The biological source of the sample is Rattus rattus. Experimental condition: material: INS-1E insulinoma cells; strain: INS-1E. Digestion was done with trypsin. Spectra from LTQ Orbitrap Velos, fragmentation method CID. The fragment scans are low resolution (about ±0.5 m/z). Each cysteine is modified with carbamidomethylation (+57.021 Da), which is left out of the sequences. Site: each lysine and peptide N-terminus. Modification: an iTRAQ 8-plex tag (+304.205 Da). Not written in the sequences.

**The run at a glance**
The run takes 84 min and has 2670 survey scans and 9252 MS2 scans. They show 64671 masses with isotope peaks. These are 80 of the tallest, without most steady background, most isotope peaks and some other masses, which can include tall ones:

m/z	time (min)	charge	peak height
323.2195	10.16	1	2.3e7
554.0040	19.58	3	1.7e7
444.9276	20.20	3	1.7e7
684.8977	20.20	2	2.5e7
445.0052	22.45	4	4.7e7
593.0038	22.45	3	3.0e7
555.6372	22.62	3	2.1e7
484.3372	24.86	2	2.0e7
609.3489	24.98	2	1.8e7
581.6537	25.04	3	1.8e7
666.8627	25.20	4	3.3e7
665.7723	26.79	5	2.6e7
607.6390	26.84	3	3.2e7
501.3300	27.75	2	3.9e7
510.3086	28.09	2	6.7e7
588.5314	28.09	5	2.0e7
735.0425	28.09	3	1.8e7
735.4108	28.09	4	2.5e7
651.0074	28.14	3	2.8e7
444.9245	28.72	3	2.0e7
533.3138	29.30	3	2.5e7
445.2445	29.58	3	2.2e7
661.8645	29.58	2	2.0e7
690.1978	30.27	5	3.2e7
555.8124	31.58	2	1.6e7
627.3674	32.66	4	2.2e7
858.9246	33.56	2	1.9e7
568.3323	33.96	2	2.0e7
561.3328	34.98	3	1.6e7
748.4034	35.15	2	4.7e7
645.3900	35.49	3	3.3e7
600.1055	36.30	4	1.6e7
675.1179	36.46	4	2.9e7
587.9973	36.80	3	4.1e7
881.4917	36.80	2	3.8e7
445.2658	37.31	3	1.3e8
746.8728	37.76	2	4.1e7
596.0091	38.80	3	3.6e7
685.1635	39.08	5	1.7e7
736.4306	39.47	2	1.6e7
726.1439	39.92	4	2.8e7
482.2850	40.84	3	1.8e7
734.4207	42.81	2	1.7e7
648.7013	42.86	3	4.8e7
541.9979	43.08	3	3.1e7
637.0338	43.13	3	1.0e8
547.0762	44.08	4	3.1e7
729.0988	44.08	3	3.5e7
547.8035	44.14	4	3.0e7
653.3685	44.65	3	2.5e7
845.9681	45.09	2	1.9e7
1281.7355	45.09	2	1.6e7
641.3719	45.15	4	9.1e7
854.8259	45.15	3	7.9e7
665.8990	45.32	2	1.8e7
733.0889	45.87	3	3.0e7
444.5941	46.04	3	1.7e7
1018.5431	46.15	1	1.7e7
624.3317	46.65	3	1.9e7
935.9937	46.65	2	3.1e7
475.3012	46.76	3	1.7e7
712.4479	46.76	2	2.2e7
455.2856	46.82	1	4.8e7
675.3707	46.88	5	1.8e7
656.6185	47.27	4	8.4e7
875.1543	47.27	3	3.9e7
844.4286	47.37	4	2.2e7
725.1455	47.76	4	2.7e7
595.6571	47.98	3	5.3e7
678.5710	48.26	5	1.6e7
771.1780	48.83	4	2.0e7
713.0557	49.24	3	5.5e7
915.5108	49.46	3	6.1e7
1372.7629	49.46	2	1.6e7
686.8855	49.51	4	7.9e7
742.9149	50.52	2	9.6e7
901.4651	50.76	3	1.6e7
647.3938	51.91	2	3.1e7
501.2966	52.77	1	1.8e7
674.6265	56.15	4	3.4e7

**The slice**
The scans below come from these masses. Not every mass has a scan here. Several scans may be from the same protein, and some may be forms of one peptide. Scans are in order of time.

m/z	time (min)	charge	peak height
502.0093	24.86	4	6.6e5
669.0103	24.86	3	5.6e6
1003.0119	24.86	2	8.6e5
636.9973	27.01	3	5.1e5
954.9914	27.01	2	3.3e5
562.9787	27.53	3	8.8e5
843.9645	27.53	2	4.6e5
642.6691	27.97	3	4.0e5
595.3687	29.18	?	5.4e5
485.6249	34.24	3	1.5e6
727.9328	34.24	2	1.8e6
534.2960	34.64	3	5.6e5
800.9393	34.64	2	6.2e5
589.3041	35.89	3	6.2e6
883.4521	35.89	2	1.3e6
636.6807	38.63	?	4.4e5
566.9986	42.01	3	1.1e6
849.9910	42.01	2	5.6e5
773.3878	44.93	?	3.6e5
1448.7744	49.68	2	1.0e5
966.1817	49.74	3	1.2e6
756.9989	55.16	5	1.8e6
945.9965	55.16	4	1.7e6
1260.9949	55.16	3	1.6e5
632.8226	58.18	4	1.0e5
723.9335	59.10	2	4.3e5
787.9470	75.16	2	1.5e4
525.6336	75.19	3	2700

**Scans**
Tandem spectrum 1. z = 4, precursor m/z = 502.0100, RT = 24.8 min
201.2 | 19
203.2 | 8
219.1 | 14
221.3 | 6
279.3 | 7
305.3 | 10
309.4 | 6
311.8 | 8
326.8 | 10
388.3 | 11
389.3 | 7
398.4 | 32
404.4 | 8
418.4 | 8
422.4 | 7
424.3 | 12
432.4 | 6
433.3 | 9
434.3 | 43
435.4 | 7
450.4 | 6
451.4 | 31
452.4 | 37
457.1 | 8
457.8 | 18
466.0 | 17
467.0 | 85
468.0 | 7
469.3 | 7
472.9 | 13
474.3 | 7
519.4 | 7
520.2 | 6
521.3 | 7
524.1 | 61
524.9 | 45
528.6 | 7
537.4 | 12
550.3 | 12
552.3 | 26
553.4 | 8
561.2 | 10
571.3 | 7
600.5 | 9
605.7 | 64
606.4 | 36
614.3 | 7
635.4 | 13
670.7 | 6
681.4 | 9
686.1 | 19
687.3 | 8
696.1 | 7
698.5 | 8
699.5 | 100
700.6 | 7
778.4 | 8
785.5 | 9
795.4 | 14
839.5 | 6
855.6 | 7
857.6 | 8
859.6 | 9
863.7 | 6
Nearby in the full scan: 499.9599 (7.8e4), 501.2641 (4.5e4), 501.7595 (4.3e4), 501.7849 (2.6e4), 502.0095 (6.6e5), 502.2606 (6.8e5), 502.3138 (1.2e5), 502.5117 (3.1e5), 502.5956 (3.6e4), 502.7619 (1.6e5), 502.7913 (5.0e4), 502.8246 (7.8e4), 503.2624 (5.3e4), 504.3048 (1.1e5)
Candidates, best first:
  ESNCYDPERVK [0.99]
Peak identities:
- b4^2 or y7-H2O^3, 398.4
- y4^2, 418.4
- y1-H2O, 433.3
- b1, 434.3
- b1 iso1, 435.4
- y1, 451.4
- y5-H2O^2 or y8^3, 457.8
- y5^2, 467.0
- b2, 521.3
- y6^2, 524.1
- b6^2, 537.4
- y2, 550.3
- y7^2, 605.7
- b3, 635.4
- y8^2, 686.1
- b4, 795.4

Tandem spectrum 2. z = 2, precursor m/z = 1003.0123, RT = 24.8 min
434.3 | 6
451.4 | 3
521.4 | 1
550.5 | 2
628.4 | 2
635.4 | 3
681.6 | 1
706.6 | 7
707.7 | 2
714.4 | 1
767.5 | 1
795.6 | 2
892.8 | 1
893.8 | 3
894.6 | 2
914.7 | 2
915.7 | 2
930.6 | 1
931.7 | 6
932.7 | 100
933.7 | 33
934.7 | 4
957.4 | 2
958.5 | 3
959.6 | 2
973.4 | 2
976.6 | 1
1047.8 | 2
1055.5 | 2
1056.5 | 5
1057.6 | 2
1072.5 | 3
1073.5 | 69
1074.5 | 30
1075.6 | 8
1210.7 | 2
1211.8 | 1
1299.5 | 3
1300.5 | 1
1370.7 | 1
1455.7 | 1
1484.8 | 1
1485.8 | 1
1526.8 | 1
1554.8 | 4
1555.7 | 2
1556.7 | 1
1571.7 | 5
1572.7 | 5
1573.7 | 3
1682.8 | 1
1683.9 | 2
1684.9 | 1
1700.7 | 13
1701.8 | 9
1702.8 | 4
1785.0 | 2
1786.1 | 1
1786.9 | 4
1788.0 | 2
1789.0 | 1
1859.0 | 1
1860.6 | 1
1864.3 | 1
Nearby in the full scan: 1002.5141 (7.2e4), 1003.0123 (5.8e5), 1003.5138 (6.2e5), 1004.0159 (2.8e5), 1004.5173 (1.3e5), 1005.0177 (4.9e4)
The same neutral mass as scan 1, in a different charge state and at about the same time. Recurring here: scan 1's b3, y1 and y2.
Candidates, best first:
  ESNCYDPERVK [0.99]
Peak identities:
- y1, 451.4
- y2, 550.5
- b3, 635.4
- y3, 706.6
- y3 iso1, 707.7
- y5-NH3, 915.7
- y5, 932.7
- y5 iso1, 933.7
- b5, 958.5
- b5 iso1, 959.6
- b6-H2O, 1055.5
- b6-NH3, 1056.5
- b6-NH3 iso1, 1057.6
- b6, 1073.5
- b6 iso1, 1074.5
- b8, 1299.5
- b8 iso1, 1300.5
- b10, 1554.8
- b10 iso1, 1555.7
- y10, 1571.7
- y10 iso1, 1572.7

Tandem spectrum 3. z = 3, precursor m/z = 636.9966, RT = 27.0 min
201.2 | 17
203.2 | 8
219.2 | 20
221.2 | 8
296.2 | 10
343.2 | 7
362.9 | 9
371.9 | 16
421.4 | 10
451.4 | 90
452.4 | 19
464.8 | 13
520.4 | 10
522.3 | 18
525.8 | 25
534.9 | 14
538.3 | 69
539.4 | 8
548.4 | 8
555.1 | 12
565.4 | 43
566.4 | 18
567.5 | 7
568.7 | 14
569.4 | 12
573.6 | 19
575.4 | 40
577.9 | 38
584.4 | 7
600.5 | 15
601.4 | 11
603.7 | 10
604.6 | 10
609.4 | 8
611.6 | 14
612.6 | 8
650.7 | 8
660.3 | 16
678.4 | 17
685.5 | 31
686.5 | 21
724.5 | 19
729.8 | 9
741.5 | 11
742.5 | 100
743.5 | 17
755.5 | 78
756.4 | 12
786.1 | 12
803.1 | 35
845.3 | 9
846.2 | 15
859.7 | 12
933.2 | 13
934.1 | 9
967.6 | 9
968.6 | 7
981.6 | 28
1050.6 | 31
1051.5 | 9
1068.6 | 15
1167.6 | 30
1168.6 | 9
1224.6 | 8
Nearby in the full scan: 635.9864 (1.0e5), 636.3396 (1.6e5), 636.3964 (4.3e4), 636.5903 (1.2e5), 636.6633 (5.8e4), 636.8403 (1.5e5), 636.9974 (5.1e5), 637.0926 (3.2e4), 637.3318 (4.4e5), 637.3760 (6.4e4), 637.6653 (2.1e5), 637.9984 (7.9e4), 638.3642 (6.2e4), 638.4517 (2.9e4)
Candidates, best first:
  TYGEPESVGM(+15.99)SK [0.99]
Peak identities:
- y3^2, 343.2
- y4^2, 371.9
- y5^2, 421.4
- y1, 451.4
- y1 iso1, 452.4
- y6^2, 464.8
- y2-H2O or y7-H2O^2, 520.4
- b7-H2O^2, 525.8
- b7^2, 534.9
- y2, 538.3
- y2 iso1, 539.4
- b2, 569.4
- b8-H2O^2, 575.4
- y8^2, 577.9
- b8^2, 584.4
- b3-NH3, 609.4
- y3, 685.5
- y4-H2O, 724.5
- b11^2, 729.8
- y4, 742.5
- y4 iso1, 743.5
- b4, 755.5
- b4 iso1, 756.4
- b6, 981.6
- b7-H2O, 1050.6
- b7-H2O iso1, 1051.5
- b7, 1068.6
- b8, 1167.6
- b8 iso1, 1168.6
- b9, 1224.6

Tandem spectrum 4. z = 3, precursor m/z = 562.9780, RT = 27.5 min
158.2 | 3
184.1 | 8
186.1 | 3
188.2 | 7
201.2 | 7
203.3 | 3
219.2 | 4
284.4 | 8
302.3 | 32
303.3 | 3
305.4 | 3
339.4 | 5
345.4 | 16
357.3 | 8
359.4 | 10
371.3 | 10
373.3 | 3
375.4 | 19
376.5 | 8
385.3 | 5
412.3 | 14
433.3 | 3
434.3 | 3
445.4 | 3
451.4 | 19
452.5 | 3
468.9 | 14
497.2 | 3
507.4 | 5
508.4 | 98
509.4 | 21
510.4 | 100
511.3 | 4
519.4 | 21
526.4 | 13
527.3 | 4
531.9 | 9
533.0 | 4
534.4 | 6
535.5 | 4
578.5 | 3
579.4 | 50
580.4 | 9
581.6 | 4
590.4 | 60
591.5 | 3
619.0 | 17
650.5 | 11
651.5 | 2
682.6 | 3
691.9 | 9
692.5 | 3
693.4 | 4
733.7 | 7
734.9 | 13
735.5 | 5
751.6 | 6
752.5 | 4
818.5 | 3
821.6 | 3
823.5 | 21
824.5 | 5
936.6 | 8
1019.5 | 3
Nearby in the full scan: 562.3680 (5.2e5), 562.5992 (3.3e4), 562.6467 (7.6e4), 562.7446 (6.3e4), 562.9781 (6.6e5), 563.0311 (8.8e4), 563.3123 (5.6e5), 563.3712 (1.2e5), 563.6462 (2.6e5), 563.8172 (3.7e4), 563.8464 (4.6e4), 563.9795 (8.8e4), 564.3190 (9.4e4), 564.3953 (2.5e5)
Candidates, best first:
  NDM(+15.99)AALTAAGK [0.99]
Peak identities:
- b5^2, 412.3
- y1-NH3, 434.3
- y1, 451.4
- y1 iso1, 452.5
- y2, 508.4
- y2 iso1, 509.4
- b7-H2O^2, 510.4
- b7^2, 519.4
- b2, 534.4
- y3, 579.4
- y3 iso1, 580.4
- b9^2, 590.4
- b10^2, 619.0
- y4, 650.5
- y4 iso1, 651.5
- y5, 751.6
- b5, 823.5
- b5 iso1, 824.5
- b6, 936.6
- b7-H2O, 1019.5

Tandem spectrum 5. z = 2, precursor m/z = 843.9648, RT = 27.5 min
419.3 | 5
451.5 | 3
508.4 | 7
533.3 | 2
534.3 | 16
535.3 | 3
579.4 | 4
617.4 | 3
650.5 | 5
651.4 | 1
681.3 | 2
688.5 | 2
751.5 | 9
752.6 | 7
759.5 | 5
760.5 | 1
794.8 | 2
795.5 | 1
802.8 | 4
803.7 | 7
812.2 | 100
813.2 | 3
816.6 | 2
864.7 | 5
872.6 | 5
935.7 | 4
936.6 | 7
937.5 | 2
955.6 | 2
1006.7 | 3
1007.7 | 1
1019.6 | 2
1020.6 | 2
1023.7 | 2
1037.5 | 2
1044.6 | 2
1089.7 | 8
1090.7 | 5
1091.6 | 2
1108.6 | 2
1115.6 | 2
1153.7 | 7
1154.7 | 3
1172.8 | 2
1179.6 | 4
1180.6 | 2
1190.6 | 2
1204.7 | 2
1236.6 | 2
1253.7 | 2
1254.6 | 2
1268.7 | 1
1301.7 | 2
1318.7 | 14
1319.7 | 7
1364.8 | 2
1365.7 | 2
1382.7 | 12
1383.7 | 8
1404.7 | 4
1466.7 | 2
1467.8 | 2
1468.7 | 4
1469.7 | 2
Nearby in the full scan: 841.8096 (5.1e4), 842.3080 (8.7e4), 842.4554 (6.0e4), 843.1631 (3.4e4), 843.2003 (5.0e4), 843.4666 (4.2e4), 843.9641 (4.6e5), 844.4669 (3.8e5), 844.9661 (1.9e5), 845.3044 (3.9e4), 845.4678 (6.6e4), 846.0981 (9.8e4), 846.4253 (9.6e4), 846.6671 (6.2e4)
The same neutral mass as scan 4, in a different charge state and at about the same time. The peaks in common include scan 4's b2, b6, y1, y2, y3, y4 and y5.
Candidates, best first:
  NDM(+15.99)AALTAAGK [0.99]
Peak identities:
- b1, 419.3
- y1, 451.5
- y2, 508.4
- b2, 534.3
- b2 iso1, 535.3
- y3, 579.4
- y4, 650.5
- y4 iso1, 651.4
- b3, 681.3
- y5, 751.5
- y6, 864.7
- y7, 935.7
- b6, 936.6
- b6 iso1, 937.5
- y8, 1006.7
- y8 iso1, 1007.7
- b7-H2O, 1019.6
- b7, 1037.5
- b8, 1108.6
- y9, 1153.7
- y9 iso1, 1154.7
- b9, 1179.6
- b9 iso1, 1180.6
- b10, 1236.6

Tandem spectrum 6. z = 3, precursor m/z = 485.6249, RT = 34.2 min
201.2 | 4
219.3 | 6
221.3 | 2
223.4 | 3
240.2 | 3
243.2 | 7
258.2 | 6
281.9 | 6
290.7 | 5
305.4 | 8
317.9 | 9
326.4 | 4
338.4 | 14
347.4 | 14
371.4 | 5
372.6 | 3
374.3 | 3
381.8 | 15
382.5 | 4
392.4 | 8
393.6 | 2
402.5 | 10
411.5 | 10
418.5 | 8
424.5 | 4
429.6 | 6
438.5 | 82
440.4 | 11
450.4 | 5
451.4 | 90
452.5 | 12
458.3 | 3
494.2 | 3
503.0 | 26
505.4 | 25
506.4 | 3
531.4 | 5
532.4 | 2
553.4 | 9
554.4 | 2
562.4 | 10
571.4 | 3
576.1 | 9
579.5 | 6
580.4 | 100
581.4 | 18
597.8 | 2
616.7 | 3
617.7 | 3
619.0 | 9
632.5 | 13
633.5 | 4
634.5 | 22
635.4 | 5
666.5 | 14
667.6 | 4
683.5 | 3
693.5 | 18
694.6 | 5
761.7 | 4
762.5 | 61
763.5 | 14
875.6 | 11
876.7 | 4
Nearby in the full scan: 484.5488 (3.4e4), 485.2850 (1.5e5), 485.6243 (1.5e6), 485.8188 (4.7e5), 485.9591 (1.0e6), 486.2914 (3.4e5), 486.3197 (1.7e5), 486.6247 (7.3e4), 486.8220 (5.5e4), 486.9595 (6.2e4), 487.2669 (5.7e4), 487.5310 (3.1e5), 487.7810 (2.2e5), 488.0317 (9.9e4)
Candidates, best first:
  SIEQLEK [0.90]
Peak identities:
- b3^2, 317.9
- y3^2, 347.4
- b4^2, 381.8
- b1, 392.4
- b1 iso1, 393.6
- y4-H2O^2, 402.5
- y4^2, 411.5
- b5^2, 438.5
- y1, 451.4
- y1 iso1, 452.5
- b6^2, 503.0
- b2, 505.4
- b2 iso1, 506.4
- y2-H2O, 562.4
- y2, 580.4
- y2 iso1, 581.4
- b3, 634.5
- b3 iso1, 635.4
- y3, 693.5
- y3 iso1, 694.6
- b4, 762.5
- b4 iso1, 763.5
- b5, 875.6
- b5 iso1, 876.7

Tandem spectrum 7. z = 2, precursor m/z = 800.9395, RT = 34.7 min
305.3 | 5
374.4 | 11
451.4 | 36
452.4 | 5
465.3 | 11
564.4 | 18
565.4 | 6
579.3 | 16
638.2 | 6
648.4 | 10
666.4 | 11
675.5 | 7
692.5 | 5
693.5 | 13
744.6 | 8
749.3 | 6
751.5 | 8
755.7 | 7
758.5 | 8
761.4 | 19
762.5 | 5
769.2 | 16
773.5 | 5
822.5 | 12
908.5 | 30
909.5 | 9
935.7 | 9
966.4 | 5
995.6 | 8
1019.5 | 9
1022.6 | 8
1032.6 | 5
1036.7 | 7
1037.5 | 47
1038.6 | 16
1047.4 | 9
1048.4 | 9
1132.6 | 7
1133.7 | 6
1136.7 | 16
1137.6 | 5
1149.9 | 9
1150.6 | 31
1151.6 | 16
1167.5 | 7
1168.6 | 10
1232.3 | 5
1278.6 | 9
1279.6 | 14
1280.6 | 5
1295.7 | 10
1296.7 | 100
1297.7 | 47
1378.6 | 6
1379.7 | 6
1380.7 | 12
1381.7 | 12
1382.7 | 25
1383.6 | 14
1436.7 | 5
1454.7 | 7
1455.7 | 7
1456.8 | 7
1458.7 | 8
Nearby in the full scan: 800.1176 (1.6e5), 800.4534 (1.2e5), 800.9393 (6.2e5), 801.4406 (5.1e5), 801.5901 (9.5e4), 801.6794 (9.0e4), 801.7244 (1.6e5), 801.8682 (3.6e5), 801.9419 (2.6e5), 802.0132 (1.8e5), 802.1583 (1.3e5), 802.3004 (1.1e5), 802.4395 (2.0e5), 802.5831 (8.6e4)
Candidates, best first:
  CNSLEEIK [0.99]
Peak identities:
- y1, 451.4
- y1 iso1, 452.4
- b1, 465.3
- y2, 564.4
- y2 iso1, 565.4
- b2, 579.3
- b3-H2O, 648.4
- b3, 666.4
- y3-H2O, 675.5
- y3, 693.5
- b4-H2O, 761.4
- y4, 822.5
- b5, 908.5
- b5 iso1, 909.5
- y5, 935.7
- b6-H2O, 1019.5
- y6, 1022.6
- b6, 1037.5
- b6 iso1, 1038.6
- b7-H2O, 1132.6
- y7, 1136.7
- y7 iso1, 1137.6
- b7, 1150.6
- b7 iso1, 1151.6

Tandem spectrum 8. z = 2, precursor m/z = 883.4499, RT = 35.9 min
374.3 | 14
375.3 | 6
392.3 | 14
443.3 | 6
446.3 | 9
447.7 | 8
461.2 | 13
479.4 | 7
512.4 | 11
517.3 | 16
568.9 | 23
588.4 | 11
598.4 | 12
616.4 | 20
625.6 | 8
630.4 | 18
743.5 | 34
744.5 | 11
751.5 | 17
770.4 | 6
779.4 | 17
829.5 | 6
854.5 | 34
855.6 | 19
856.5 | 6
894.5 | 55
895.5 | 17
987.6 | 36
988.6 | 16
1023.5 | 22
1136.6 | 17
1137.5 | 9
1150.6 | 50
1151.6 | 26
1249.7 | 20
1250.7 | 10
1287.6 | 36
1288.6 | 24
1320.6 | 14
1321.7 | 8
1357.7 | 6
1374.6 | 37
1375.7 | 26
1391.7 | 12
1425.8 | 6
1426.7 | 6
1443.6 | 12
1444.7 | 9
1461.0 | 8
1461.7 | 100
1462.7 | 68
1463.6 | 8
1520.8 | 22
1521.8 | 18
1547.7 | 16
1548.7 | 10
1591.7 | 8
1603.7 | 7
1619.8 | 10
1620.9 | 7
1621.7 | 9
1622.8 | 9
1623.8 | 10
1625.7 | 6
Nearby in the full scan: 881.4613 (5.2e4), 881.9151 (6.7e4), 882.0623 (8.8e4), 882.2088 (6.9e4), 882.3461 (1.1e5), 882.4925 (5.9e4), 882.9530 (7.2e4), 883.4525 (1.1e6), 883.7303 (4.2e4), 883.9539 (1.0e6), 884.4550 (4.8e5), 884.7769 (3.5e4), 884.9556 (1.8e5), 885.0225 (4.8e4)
Candidates, best first:
  SSHYDELLAAEAR [0.99]
Peak identities:
- b1, 392.3
- y4, 446.3
- b2, 479.4
- b6^2, 512.4
- y5, 517.3
- b7^2, 568.9
- a3, 588.4
- b3-H2O, 598.4
- b3, 616.4
- b8^2, 625.6
- y6, 630.4
- y7, 743.5
- y7 iso1, 744.5
- a4, 751.5
- b4, 779.4
- b5, 894.5
- b5 iso1, 895.5
- y9, 987.6
- y9 iso1, 988.6
- b6, 1023.5
- b7, 1136.6
- b7 iso1, 1137.5
- y10, 1150.6
- y10 iso1, 1151.6
- b8, 1249.7
- b8 iso1, 1250.7
- y11, 1287.6
- y11 iso1, 1288.6
- b9, 1320.6
- b9 iso1, 1321.7
- y12-NH3, 1357.7
- y12, 1374.6
- y12 iso1, 1375.7
- b10, 1391.7
- b11, 1520.8
- b11 iso1, 1521.8
- b12, 1591.7

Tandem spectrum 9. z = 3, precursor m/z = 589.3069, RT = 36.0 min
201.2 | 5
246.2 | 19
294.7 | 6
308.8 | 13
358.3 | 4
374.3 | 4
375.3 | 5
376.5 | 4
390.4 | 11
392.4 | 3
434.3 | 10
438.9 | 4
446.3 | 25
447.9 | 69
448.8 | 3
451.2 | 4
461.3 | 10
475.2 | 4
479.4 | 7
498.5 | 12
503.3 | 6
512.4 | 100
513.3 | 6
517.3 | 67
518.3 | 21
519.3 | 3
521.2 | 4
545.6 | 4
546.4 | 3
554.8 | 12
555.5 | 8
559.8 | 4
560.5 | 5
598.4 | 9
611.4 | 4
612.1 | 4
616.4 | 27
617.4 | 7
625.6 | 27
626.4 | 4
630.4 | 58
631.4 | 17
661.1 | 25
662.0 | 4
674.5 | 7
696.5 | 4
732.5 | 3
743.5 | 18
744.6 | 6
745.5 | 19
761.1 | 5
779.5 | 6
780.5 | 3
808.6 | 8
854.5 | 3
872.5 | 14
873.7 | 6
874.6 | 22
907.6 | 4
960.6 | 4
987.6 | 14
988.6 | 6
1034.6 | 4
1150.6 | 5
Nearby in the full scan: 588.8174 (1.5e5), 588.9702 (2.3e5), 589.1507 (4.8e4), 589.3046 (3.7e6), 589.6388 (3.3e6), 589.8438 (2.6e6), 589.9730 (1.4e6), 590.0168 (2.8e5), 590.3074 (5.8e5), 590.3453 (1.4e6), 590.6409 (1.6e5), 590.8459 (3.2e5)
Same neutral mass as scan 8, at another charge and at about the same time. The peaks in common include scan 8's b6^2, b8^2, y4, y5, y6, y7, y9 and y10.
Candidates, best first:
  SSHYDELLAAEAR [0.99]
Peak identities:
- y2, 246.2
- b3^2, 308.8
- y3-NH3, 358.3
- y3, 375.3
- b4^2, 390.4
- b1, 392.4
- y4, 446.3
- b5^2, 447.9
- b2-H2O, 461.3
- b2, 479.4
- b6^2, 512.4
- y5, 517.3
- y5 iso1, 518.3
- b7-H2O^2, 559.8
- b3-H2O, 598.4
- b3, 616.4
- b3 iso1, 617.4
- b8^2, 625.6
- y6, 630.4
- y6 iso1, 631.4
- b9^2, 661.1
- b10^2, 696.5
- y7, 743.5
- y7 iso1, 744.6
- b11^2, 761.1
- b4, 779.5
- b4 iso1, 780.5
- y8-H2O, 854.5
- y8, 872.5
- y9, 987.6
- y9 iso1, 988.6
- y10, 1150.6

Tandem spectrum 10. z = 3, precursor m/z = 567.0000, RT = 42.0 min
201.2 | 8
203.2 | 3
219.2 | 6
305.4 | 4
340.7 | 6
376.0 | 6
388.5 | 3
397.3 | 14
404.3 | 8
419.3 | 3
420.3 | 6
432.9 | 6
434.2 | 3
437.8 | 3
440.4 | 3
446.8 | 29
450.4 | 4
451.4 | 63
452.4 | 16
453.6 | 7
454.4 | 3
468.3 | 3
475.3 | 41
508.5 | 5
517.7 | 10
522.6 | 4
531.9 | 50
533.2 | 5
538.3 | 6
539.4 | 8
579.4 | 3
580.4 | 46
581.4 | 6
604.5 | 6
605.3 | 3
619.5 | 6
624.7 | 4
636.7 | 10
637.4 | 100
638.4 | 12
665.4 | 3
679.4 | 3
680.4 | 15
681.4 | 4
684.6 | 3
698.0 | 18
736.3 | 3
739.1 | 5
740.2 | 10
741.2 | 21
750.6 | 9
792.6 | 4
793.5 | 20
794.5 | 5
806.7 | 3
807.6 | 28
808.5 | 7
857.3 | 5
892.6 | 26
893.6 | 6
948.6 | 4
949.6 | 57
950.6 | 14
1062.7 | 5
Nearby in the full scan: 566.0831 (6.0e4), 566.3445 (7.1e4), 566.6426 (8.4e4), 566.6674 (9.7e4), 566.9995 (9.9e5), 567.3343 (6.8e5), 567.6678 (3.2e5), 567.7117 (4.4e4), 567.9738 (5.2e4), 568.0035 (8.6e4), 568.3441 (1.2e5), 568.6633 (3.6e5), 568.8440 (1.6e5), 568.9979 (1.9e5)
Candidates, best first:
  EVM(+15.99)IVGIGEK [0.99]
Peak identities:
- b4^2, 397.3
- y5^2, 404.3
- b5-H2O^2, 437.8
- b5^2, 446.8
- y1, 451.4
- y1 iso1, 452.4
- b6^2, 475.3
- b7^2, 531.9
- y2, 580.4
- y2 iso1, 581.4
- y3-H2O, 619.5
- y3, 637.4
- y3 iso1, 638.4
- b3, 680.4
- b3 iso1, 681.4
- y4, 750.6
- b4, 793.5
- b4 iso1, 794.5
- y5, 807.6
- y5 iso1, 808.5
- b5, 892.6
- b5 iso1, 893.6
- b6, 949.6
- b6 iso1, 950.6
- b7, 1062.7

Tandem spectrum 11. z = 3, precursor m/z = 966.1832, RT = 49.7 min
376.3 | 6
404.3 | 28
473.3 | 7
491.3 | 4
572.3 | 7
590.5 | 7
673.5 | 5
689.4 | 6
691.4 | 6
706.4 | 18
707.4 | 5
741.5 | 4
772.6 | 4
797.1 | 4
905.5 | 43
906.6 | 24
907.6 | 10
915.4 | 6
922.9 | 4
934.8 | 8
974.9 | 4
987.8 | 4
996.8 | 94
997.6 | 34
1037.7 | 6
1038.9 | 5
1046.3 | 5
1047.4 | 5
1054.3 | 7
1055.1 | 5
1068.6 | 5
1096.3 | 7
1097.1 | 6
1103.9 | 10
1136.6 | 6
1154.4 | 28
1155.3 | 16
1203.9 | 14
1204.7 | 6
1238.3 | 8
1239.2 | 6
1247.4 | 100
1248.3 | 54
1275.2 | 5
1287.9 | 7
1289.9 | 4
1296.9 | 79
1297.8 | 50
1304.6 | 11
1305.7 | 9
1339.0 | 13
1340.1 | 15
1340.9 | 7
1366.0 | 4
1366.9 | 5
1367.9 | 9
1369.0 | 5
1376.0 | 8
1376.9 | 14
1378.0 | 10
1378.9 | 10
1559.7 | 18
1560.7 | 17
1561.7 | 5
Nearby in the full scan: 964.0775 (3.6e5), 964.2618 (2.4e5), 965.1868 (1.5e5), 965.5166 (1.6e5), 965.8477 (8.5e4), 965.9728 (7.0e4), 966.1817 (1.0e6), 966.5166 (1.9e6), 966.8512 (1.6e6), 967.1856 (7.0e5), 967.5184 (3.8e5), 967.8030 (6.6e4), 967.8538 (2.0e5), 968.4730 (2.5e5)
Candidates, best first:
  VSVTVDYIRPASPATETVPAFSER [0.99]
Peak identities:
- a1, 376.3
- b1, 404.3
- b2-H2O, 473.3
- b2, 491.3
- b3-H2O, 572.3
- b3, 590.5
- b4-H2O, 673.5
- y6-NH3, 689.4
- b4, 691.4
- y6, 706.4
- y6 iso1, 707.4
- b5-H2O, 772.6
- b6, 905.5
- y18^2, 996.8
- b17-H2O^2, 1037.7
- y19^2, 1054.3
- b7, 1068.6
- b18^2, 1096.3
- y20^2, 1103.9
- y10, 1136.6
- y21^2, 1154.4
- y22^2, 1203.9
- y23-H2O^2, 1238.3
- y23^2, 1247.4
- b22^2, 1296.9
- y12, 1304.6
- y12 iso1, 1305.7
- y15, 1559.7
- y15 iso1, 1560.7

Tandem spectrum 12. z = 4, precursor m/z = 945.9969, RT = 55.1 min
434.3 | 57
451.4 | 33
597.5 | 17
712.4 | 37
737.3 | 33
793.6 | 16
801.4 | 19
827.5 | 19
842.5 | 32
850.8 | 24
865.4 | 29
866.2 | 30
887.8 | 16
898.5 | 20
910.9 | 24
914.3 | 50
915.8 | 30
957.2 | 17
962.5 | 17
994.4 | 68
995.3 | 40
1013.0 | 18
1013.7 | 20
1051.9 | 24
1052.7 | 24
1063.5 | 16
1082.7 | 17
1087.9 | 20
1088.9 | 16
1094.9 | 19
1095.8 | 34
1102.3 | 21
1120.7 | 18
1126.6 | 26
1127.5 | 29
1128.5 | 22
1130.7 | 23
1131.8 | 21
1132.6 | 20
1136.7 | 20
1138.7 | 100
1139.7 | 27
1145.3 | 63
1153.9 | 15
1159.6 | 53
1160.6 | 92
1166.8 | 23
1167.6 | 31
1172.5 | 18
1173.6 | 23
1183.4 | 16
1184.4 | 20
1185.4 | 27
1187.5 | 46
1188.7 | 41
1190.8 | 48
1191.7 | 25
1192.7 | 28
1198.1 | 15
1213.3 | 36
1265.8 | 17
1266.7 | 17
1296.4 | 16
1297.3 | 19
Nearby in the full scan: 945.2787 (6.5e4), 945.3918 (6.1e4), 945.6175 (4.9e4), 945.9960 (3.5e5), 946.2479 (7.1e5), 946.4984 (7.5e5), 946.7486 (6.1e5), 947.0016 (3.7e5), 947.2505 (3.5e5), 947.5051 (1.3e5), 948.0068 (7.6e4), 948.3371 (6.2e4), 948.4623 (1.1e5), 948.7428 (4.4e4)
Candidates, best first:
  EYGM(+15.99)IYLGKDTNGENIAESLVAEGLASRR [0.90]
Peak identities:
- b1, 434.3
- b2, 597.5
- y15^2, 793.6
- b4, 801.4
- b5, 914.3
- y19^2 or y25^3, 994.4
- y20^2, 1051.9
- b7, 1190.8
- b7 iso1, 1191.7
- y22^2, 1296.4

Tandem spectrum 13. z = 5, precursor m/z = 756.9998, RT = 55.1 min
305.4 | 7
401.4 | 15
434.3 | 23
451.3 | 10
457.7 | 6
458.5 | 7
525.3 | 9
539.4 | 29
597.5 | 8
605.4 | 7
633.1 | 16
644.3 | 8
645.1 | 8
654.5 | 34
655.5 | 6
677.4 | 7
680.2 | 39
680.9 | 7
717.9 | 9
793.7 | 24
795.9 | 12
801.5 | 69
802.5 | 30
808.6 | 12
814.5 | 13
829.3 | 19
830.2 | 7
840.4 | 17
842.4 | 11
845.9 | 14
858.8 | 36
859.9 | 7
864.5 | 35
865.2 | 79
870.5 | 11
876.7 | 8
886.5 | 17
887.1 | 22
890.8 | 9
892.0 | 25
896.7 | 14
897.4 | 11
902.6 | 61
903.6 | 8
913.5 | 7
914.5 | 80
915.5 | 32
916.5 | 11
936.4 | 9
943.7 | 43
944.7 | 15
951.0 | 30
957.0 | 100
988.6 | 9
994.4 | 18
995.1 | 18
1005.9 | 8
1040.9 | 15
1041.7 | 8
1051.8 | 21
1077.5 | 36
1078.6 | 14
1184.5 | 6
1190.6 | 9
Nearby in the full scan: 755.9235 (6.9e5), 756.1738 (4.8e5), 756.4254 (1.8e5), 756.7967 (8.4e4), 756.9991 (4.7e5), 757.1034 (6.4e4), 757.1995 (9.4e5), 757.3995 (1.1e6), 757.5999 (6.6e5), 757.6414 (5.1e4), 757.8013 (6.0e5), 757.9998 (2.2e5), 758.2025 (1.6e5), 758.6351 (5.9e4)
Same neutral mass as scan 12, in a different charge state and at about the same time. Recurring here: scan 12's b1, b2, b4, b5, b7, y15^2 and y20^2.
Candidates, best first:
  EYGM(+15.99)IYLGKDTNGENIAESLVAEGLASRR [0.99]
Peak identities:
- b4^2 or y3-NH3, 401.4
- b1, 434.3
- b2, 597.5
- b3, 654.5
- b3 iso1, 655.5
- y13^2, 680.2
- y15^2, 793.7
- b4, 801.5
- b4 iso1, 802.5
- y22^3, 864.5
- y17^2 or a5, 886.5
- y23^3, 902.6
- b5, 914.5
- b5 iso1, 915.5
- y18^2, 943.7
- y24^3, 957.0
- y19^2 or y25^3, 994.4
- y20^2, 1051.8
- b6, 1077.5
- b6 iso1, 1078.6
- b7, 1190.6

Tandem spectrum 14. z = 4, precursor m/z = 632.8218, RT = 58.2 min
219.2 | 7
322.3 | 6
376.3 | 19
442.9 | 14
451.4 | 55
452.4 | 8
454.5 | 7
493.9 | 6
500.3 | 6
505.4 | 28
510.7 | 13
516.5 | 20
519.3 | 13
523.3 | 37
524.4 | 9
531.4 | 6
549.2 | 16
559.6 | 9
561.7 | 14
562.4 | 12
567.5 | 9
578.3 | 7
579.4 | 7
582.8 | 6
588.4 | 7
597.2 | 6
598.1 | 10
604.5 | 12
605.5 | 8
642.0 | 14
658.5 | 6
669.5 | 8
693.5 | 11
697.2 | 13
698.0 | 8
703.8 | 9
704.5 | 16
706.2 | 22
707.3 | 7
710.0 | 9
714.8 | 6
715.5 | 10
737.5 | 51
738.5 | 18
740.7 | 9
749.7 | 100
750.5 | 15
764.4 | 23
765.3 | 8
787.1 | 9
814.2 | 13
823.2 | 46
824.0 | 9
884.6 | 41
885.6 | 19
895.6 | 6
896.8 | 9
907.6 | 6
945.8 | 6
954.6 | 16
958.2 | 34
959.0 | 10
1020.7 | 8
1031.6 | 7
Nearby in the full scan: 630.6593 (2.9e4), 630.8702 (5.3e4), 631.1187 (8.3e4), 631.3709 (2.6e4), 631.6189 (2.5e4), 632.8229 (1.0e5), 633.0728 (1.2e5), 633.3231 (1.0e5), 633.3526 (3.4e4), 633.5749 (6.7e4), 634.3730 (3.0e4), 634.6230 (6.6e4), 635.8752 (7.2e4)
Candidates, best first:
  AFVDFFSQCLHEEYK [0.99]
Peak identities:
- b1, 376.3
- y1, 451.4
- y1 iso1, 452.4
- b2-H2O or y5^2, 505.4
- b2, 523.3
- b2 iso1, 524.4
- y10^3, 549.2
- y11^3, 598.1
- b3-H2O, 604.5
- y7^2, 642.0
- y13^3, 669.5
- b9^2, 703.8
- y8^2, 706.2
- b4, 737.5
- b4 iso1, 738.5
- y9^2, 749.7
- y10^2, 823.2
- b5, 884.6
- b5 iso1, 885.6
- y11^2, 896.8
- b13^2, 958.2
- b6, 1031.6

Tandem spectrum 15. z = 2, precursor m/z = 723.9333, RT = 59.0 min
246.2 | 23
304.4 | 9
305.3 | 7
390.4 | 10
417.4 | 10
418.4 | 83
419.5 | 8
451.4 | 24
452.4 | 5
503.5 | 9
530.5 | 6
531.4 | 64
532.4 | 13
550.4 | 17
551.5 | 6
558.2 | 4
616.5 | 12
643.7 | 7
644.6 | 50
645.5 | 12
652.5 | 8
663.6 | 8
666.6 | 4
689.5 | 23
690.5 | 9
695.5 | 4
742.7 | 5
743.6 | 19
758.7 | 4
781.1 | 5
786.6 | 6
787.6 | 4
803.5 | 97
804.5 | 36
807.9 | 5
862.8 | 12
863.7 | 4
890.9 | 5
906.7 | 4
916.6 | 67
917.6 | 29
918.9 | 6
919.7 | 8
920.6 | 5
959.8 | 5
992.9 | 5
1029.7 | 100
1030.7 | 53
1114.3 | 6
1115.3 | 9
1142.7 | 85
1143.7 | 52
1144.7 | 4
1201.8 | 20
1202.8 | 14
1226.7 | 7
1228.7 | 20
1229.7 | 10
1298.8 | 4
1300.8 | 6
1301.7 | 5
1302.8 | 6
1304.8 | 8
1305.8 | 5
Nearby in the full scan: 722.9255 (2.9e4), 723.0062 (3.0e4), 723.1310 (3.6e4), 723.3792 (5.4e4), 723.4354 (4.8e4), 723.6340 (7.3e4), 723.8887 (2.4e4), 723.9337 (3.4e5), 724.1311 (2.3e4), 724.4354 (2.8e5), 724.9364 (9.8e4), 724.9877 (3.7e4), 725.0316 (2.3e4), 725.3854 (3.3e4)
Candidates, best first:
  LLLPW(+31.99)LEAR [0.85]
Peak identities:
- y2, 246.2
- a1, 390.4
- b1, 418.4
- b1 iso1, 419.5
- a2, 503.5
- b2, 531.4
- b2 iso1, 532.4
- a3, 616.5
- b3, 644.6
- b3 iso1, 645.5
- y5-NH3, 689.5
- y5-NH3 iso1, 690.5
- y6-NH3, 786.6
- y6, 803.5
- y6 iso1, 804.5
- y7, 916.6
- y7 iso1, 917.6
- y8, 1029.7
- y8 iso1, 1030.7
- b7, 1201.8
- b7 iso1, 1202.8

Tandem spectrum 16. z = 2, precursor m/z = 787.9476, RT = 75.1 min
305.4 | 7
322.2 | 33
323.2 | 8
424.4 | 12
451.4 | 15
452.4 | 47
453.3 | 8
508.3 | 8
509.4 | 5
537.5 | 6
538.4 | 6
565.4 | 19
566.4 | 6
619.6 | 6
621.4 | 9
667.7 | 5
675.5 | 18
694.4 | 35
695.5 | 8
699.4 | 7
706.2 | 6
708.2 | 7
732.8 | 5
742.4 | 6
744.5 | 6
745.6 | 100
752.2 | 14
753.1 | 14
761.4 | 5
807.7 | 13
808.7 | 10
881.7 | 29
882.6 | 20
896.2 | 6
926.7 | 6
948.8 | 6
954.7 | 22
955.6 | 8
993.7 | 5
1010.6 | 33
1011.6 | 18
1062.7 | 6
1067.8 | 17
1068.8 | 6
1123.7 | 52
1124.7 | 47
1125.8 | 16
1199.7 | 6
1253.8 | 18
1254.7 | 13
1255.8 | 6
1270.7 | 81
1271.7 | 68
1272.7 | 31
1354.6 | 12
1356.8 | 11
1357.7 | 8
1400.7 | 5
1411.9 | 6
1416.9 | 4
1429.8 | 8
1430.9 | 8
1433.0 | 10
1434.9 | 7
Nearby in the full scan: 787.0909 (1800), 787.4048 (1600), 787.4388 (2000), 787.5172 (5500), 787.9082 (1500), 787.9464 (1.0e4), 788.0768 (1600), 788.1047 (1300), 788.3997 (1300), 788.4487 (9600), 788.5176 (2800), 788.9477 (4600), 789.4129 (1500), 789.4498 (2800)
Candidates, best first:
  FLELFLGEFR [0.99]
Peak identities:
- y2-NH3, 305.4
- y2, 322.2
- a1, 424.4
- y3, 451.4
- b1, 452.4
- b1 iso1, 453.3
- y4, 508.3
- a2, 537.5
- b2, 565.4
- b2 iso1, 566.4
- y5, 621.4
- b3, 694.4
- b3 iso1, 695.5
- b4, 807.7
- y7, 881.7
- y7 iso1, 882.6
- a5, 926.7
- b5, 954.7
- b5 iso1, 955.6
- y8-NH3, 993.7
- y8, 1010.6
- y8 iso1, 1011.6
- b6, 1067.8
- b6 iso1, 1068.8
- y9, 1123.7
- b8, 1253.8
- b8 iso1, 1254.7
- b9, 1400.7

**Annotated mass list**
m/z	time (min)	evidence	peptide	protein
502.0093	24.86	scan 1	ESNCYDPERVK	Cltc
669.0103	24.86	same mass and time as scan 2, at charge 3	ESNCYDPERVK	Cltc
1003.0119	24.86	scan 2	ESNCYDPERVK	Cltc
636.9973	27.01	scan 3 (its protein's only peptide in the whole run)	TYGEPESVGM(+15.99)SK	Emd (rests on one peptide)
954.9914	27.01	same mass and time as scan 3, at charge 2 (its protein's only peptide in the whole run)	TYGEPESVGM(+15.99)SK	Emd (rests on one peptide)
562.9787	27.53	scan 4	NDM(+15.99)AALTAAGK	Atp5f1c
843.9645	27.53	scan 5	NDM(+15.99)AALTAAGK	Atp5f1c
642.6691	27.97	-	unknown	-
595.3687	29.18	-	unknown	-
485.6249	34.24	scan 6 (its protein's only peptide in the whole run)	SIEQLEK	Gpd1 (rests on one peptide)
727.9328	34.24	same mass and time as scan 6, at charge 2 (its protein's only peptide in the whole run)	SIEQLEK	Gpd1 (rests on one peptide)
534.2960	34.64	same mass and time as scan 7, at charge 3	CNSLEEIK	Sptan1
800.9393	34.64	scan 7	CNSLEEIK	Sptan1
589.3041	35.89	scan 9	SSHYDELLAAEAR	Snd1
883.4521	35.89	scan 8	SSHYDELLAAEAR	Snd1
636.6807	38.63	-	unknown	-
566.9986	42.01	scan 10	EVM(+15.99)IVGIGEK	Atp5f1c
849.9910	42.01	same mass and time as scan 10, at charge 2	EVM(+15.99)IVGIGEK	Atp5f1c
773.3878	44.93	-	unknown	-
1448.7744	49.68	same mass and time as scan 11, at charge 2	VSVTVDYIRPASPATETVPAFSER	Snd1
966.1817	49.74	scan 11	VSVTVDYIRPASPATETVPAFSER	Snd1
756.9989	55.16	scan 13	EYGM(+15.99)IYLGKDTNGENIAESLVAEGLASRR	Snd1
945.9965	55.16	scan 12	EYGM(+15.99)IYLGKDTNGENIAESLVAEGLASRR	Snd1
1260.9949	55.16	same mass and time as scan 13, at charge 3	EYGM(+15.99)IYLGKDTNGENIAESLVAEGLASRR	Snd1
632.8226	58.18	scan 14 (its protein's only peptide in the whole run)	AFVDFFSQCLHEEYK	Hsd17b12 (rests on one peptide)
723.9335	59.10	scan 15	LLLPW(+31.99)LEAR	Cltc
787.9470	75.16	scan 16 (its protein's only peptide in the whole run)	FLELFLGEFR	Ppm1e (rests on one peptide)
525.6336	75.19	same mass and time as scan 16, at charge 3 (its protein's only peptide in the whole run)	FLELFLGEFR	Ppm1e (rests on one peptide)

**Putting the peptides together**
- Scans 1, 2 and 15: 2 peptides of Clathrin heavy chain 1 (Cltc, P11442, Rattus norvegicus). These scans cover residues 750-760 and 857-865 of its 1675 residues.
- Scans 4, 5 and 10: 2 peptides of ATP synthase F(1) complex subunit gamma, mitochondrial (Atp5f1c, P35435, Rattus norvegicus). These scans cover residues 91-111 of its 273 residues.
- Scans 8, 9, 11, 12 and 13: 3 peptides of Staphylococcal nuclease domain-containing protein 1 (Snd1, Q66X93, Rattus norvegicus). These scans cover residues 107-135, 414-437 and 472-484 of its 909 residues.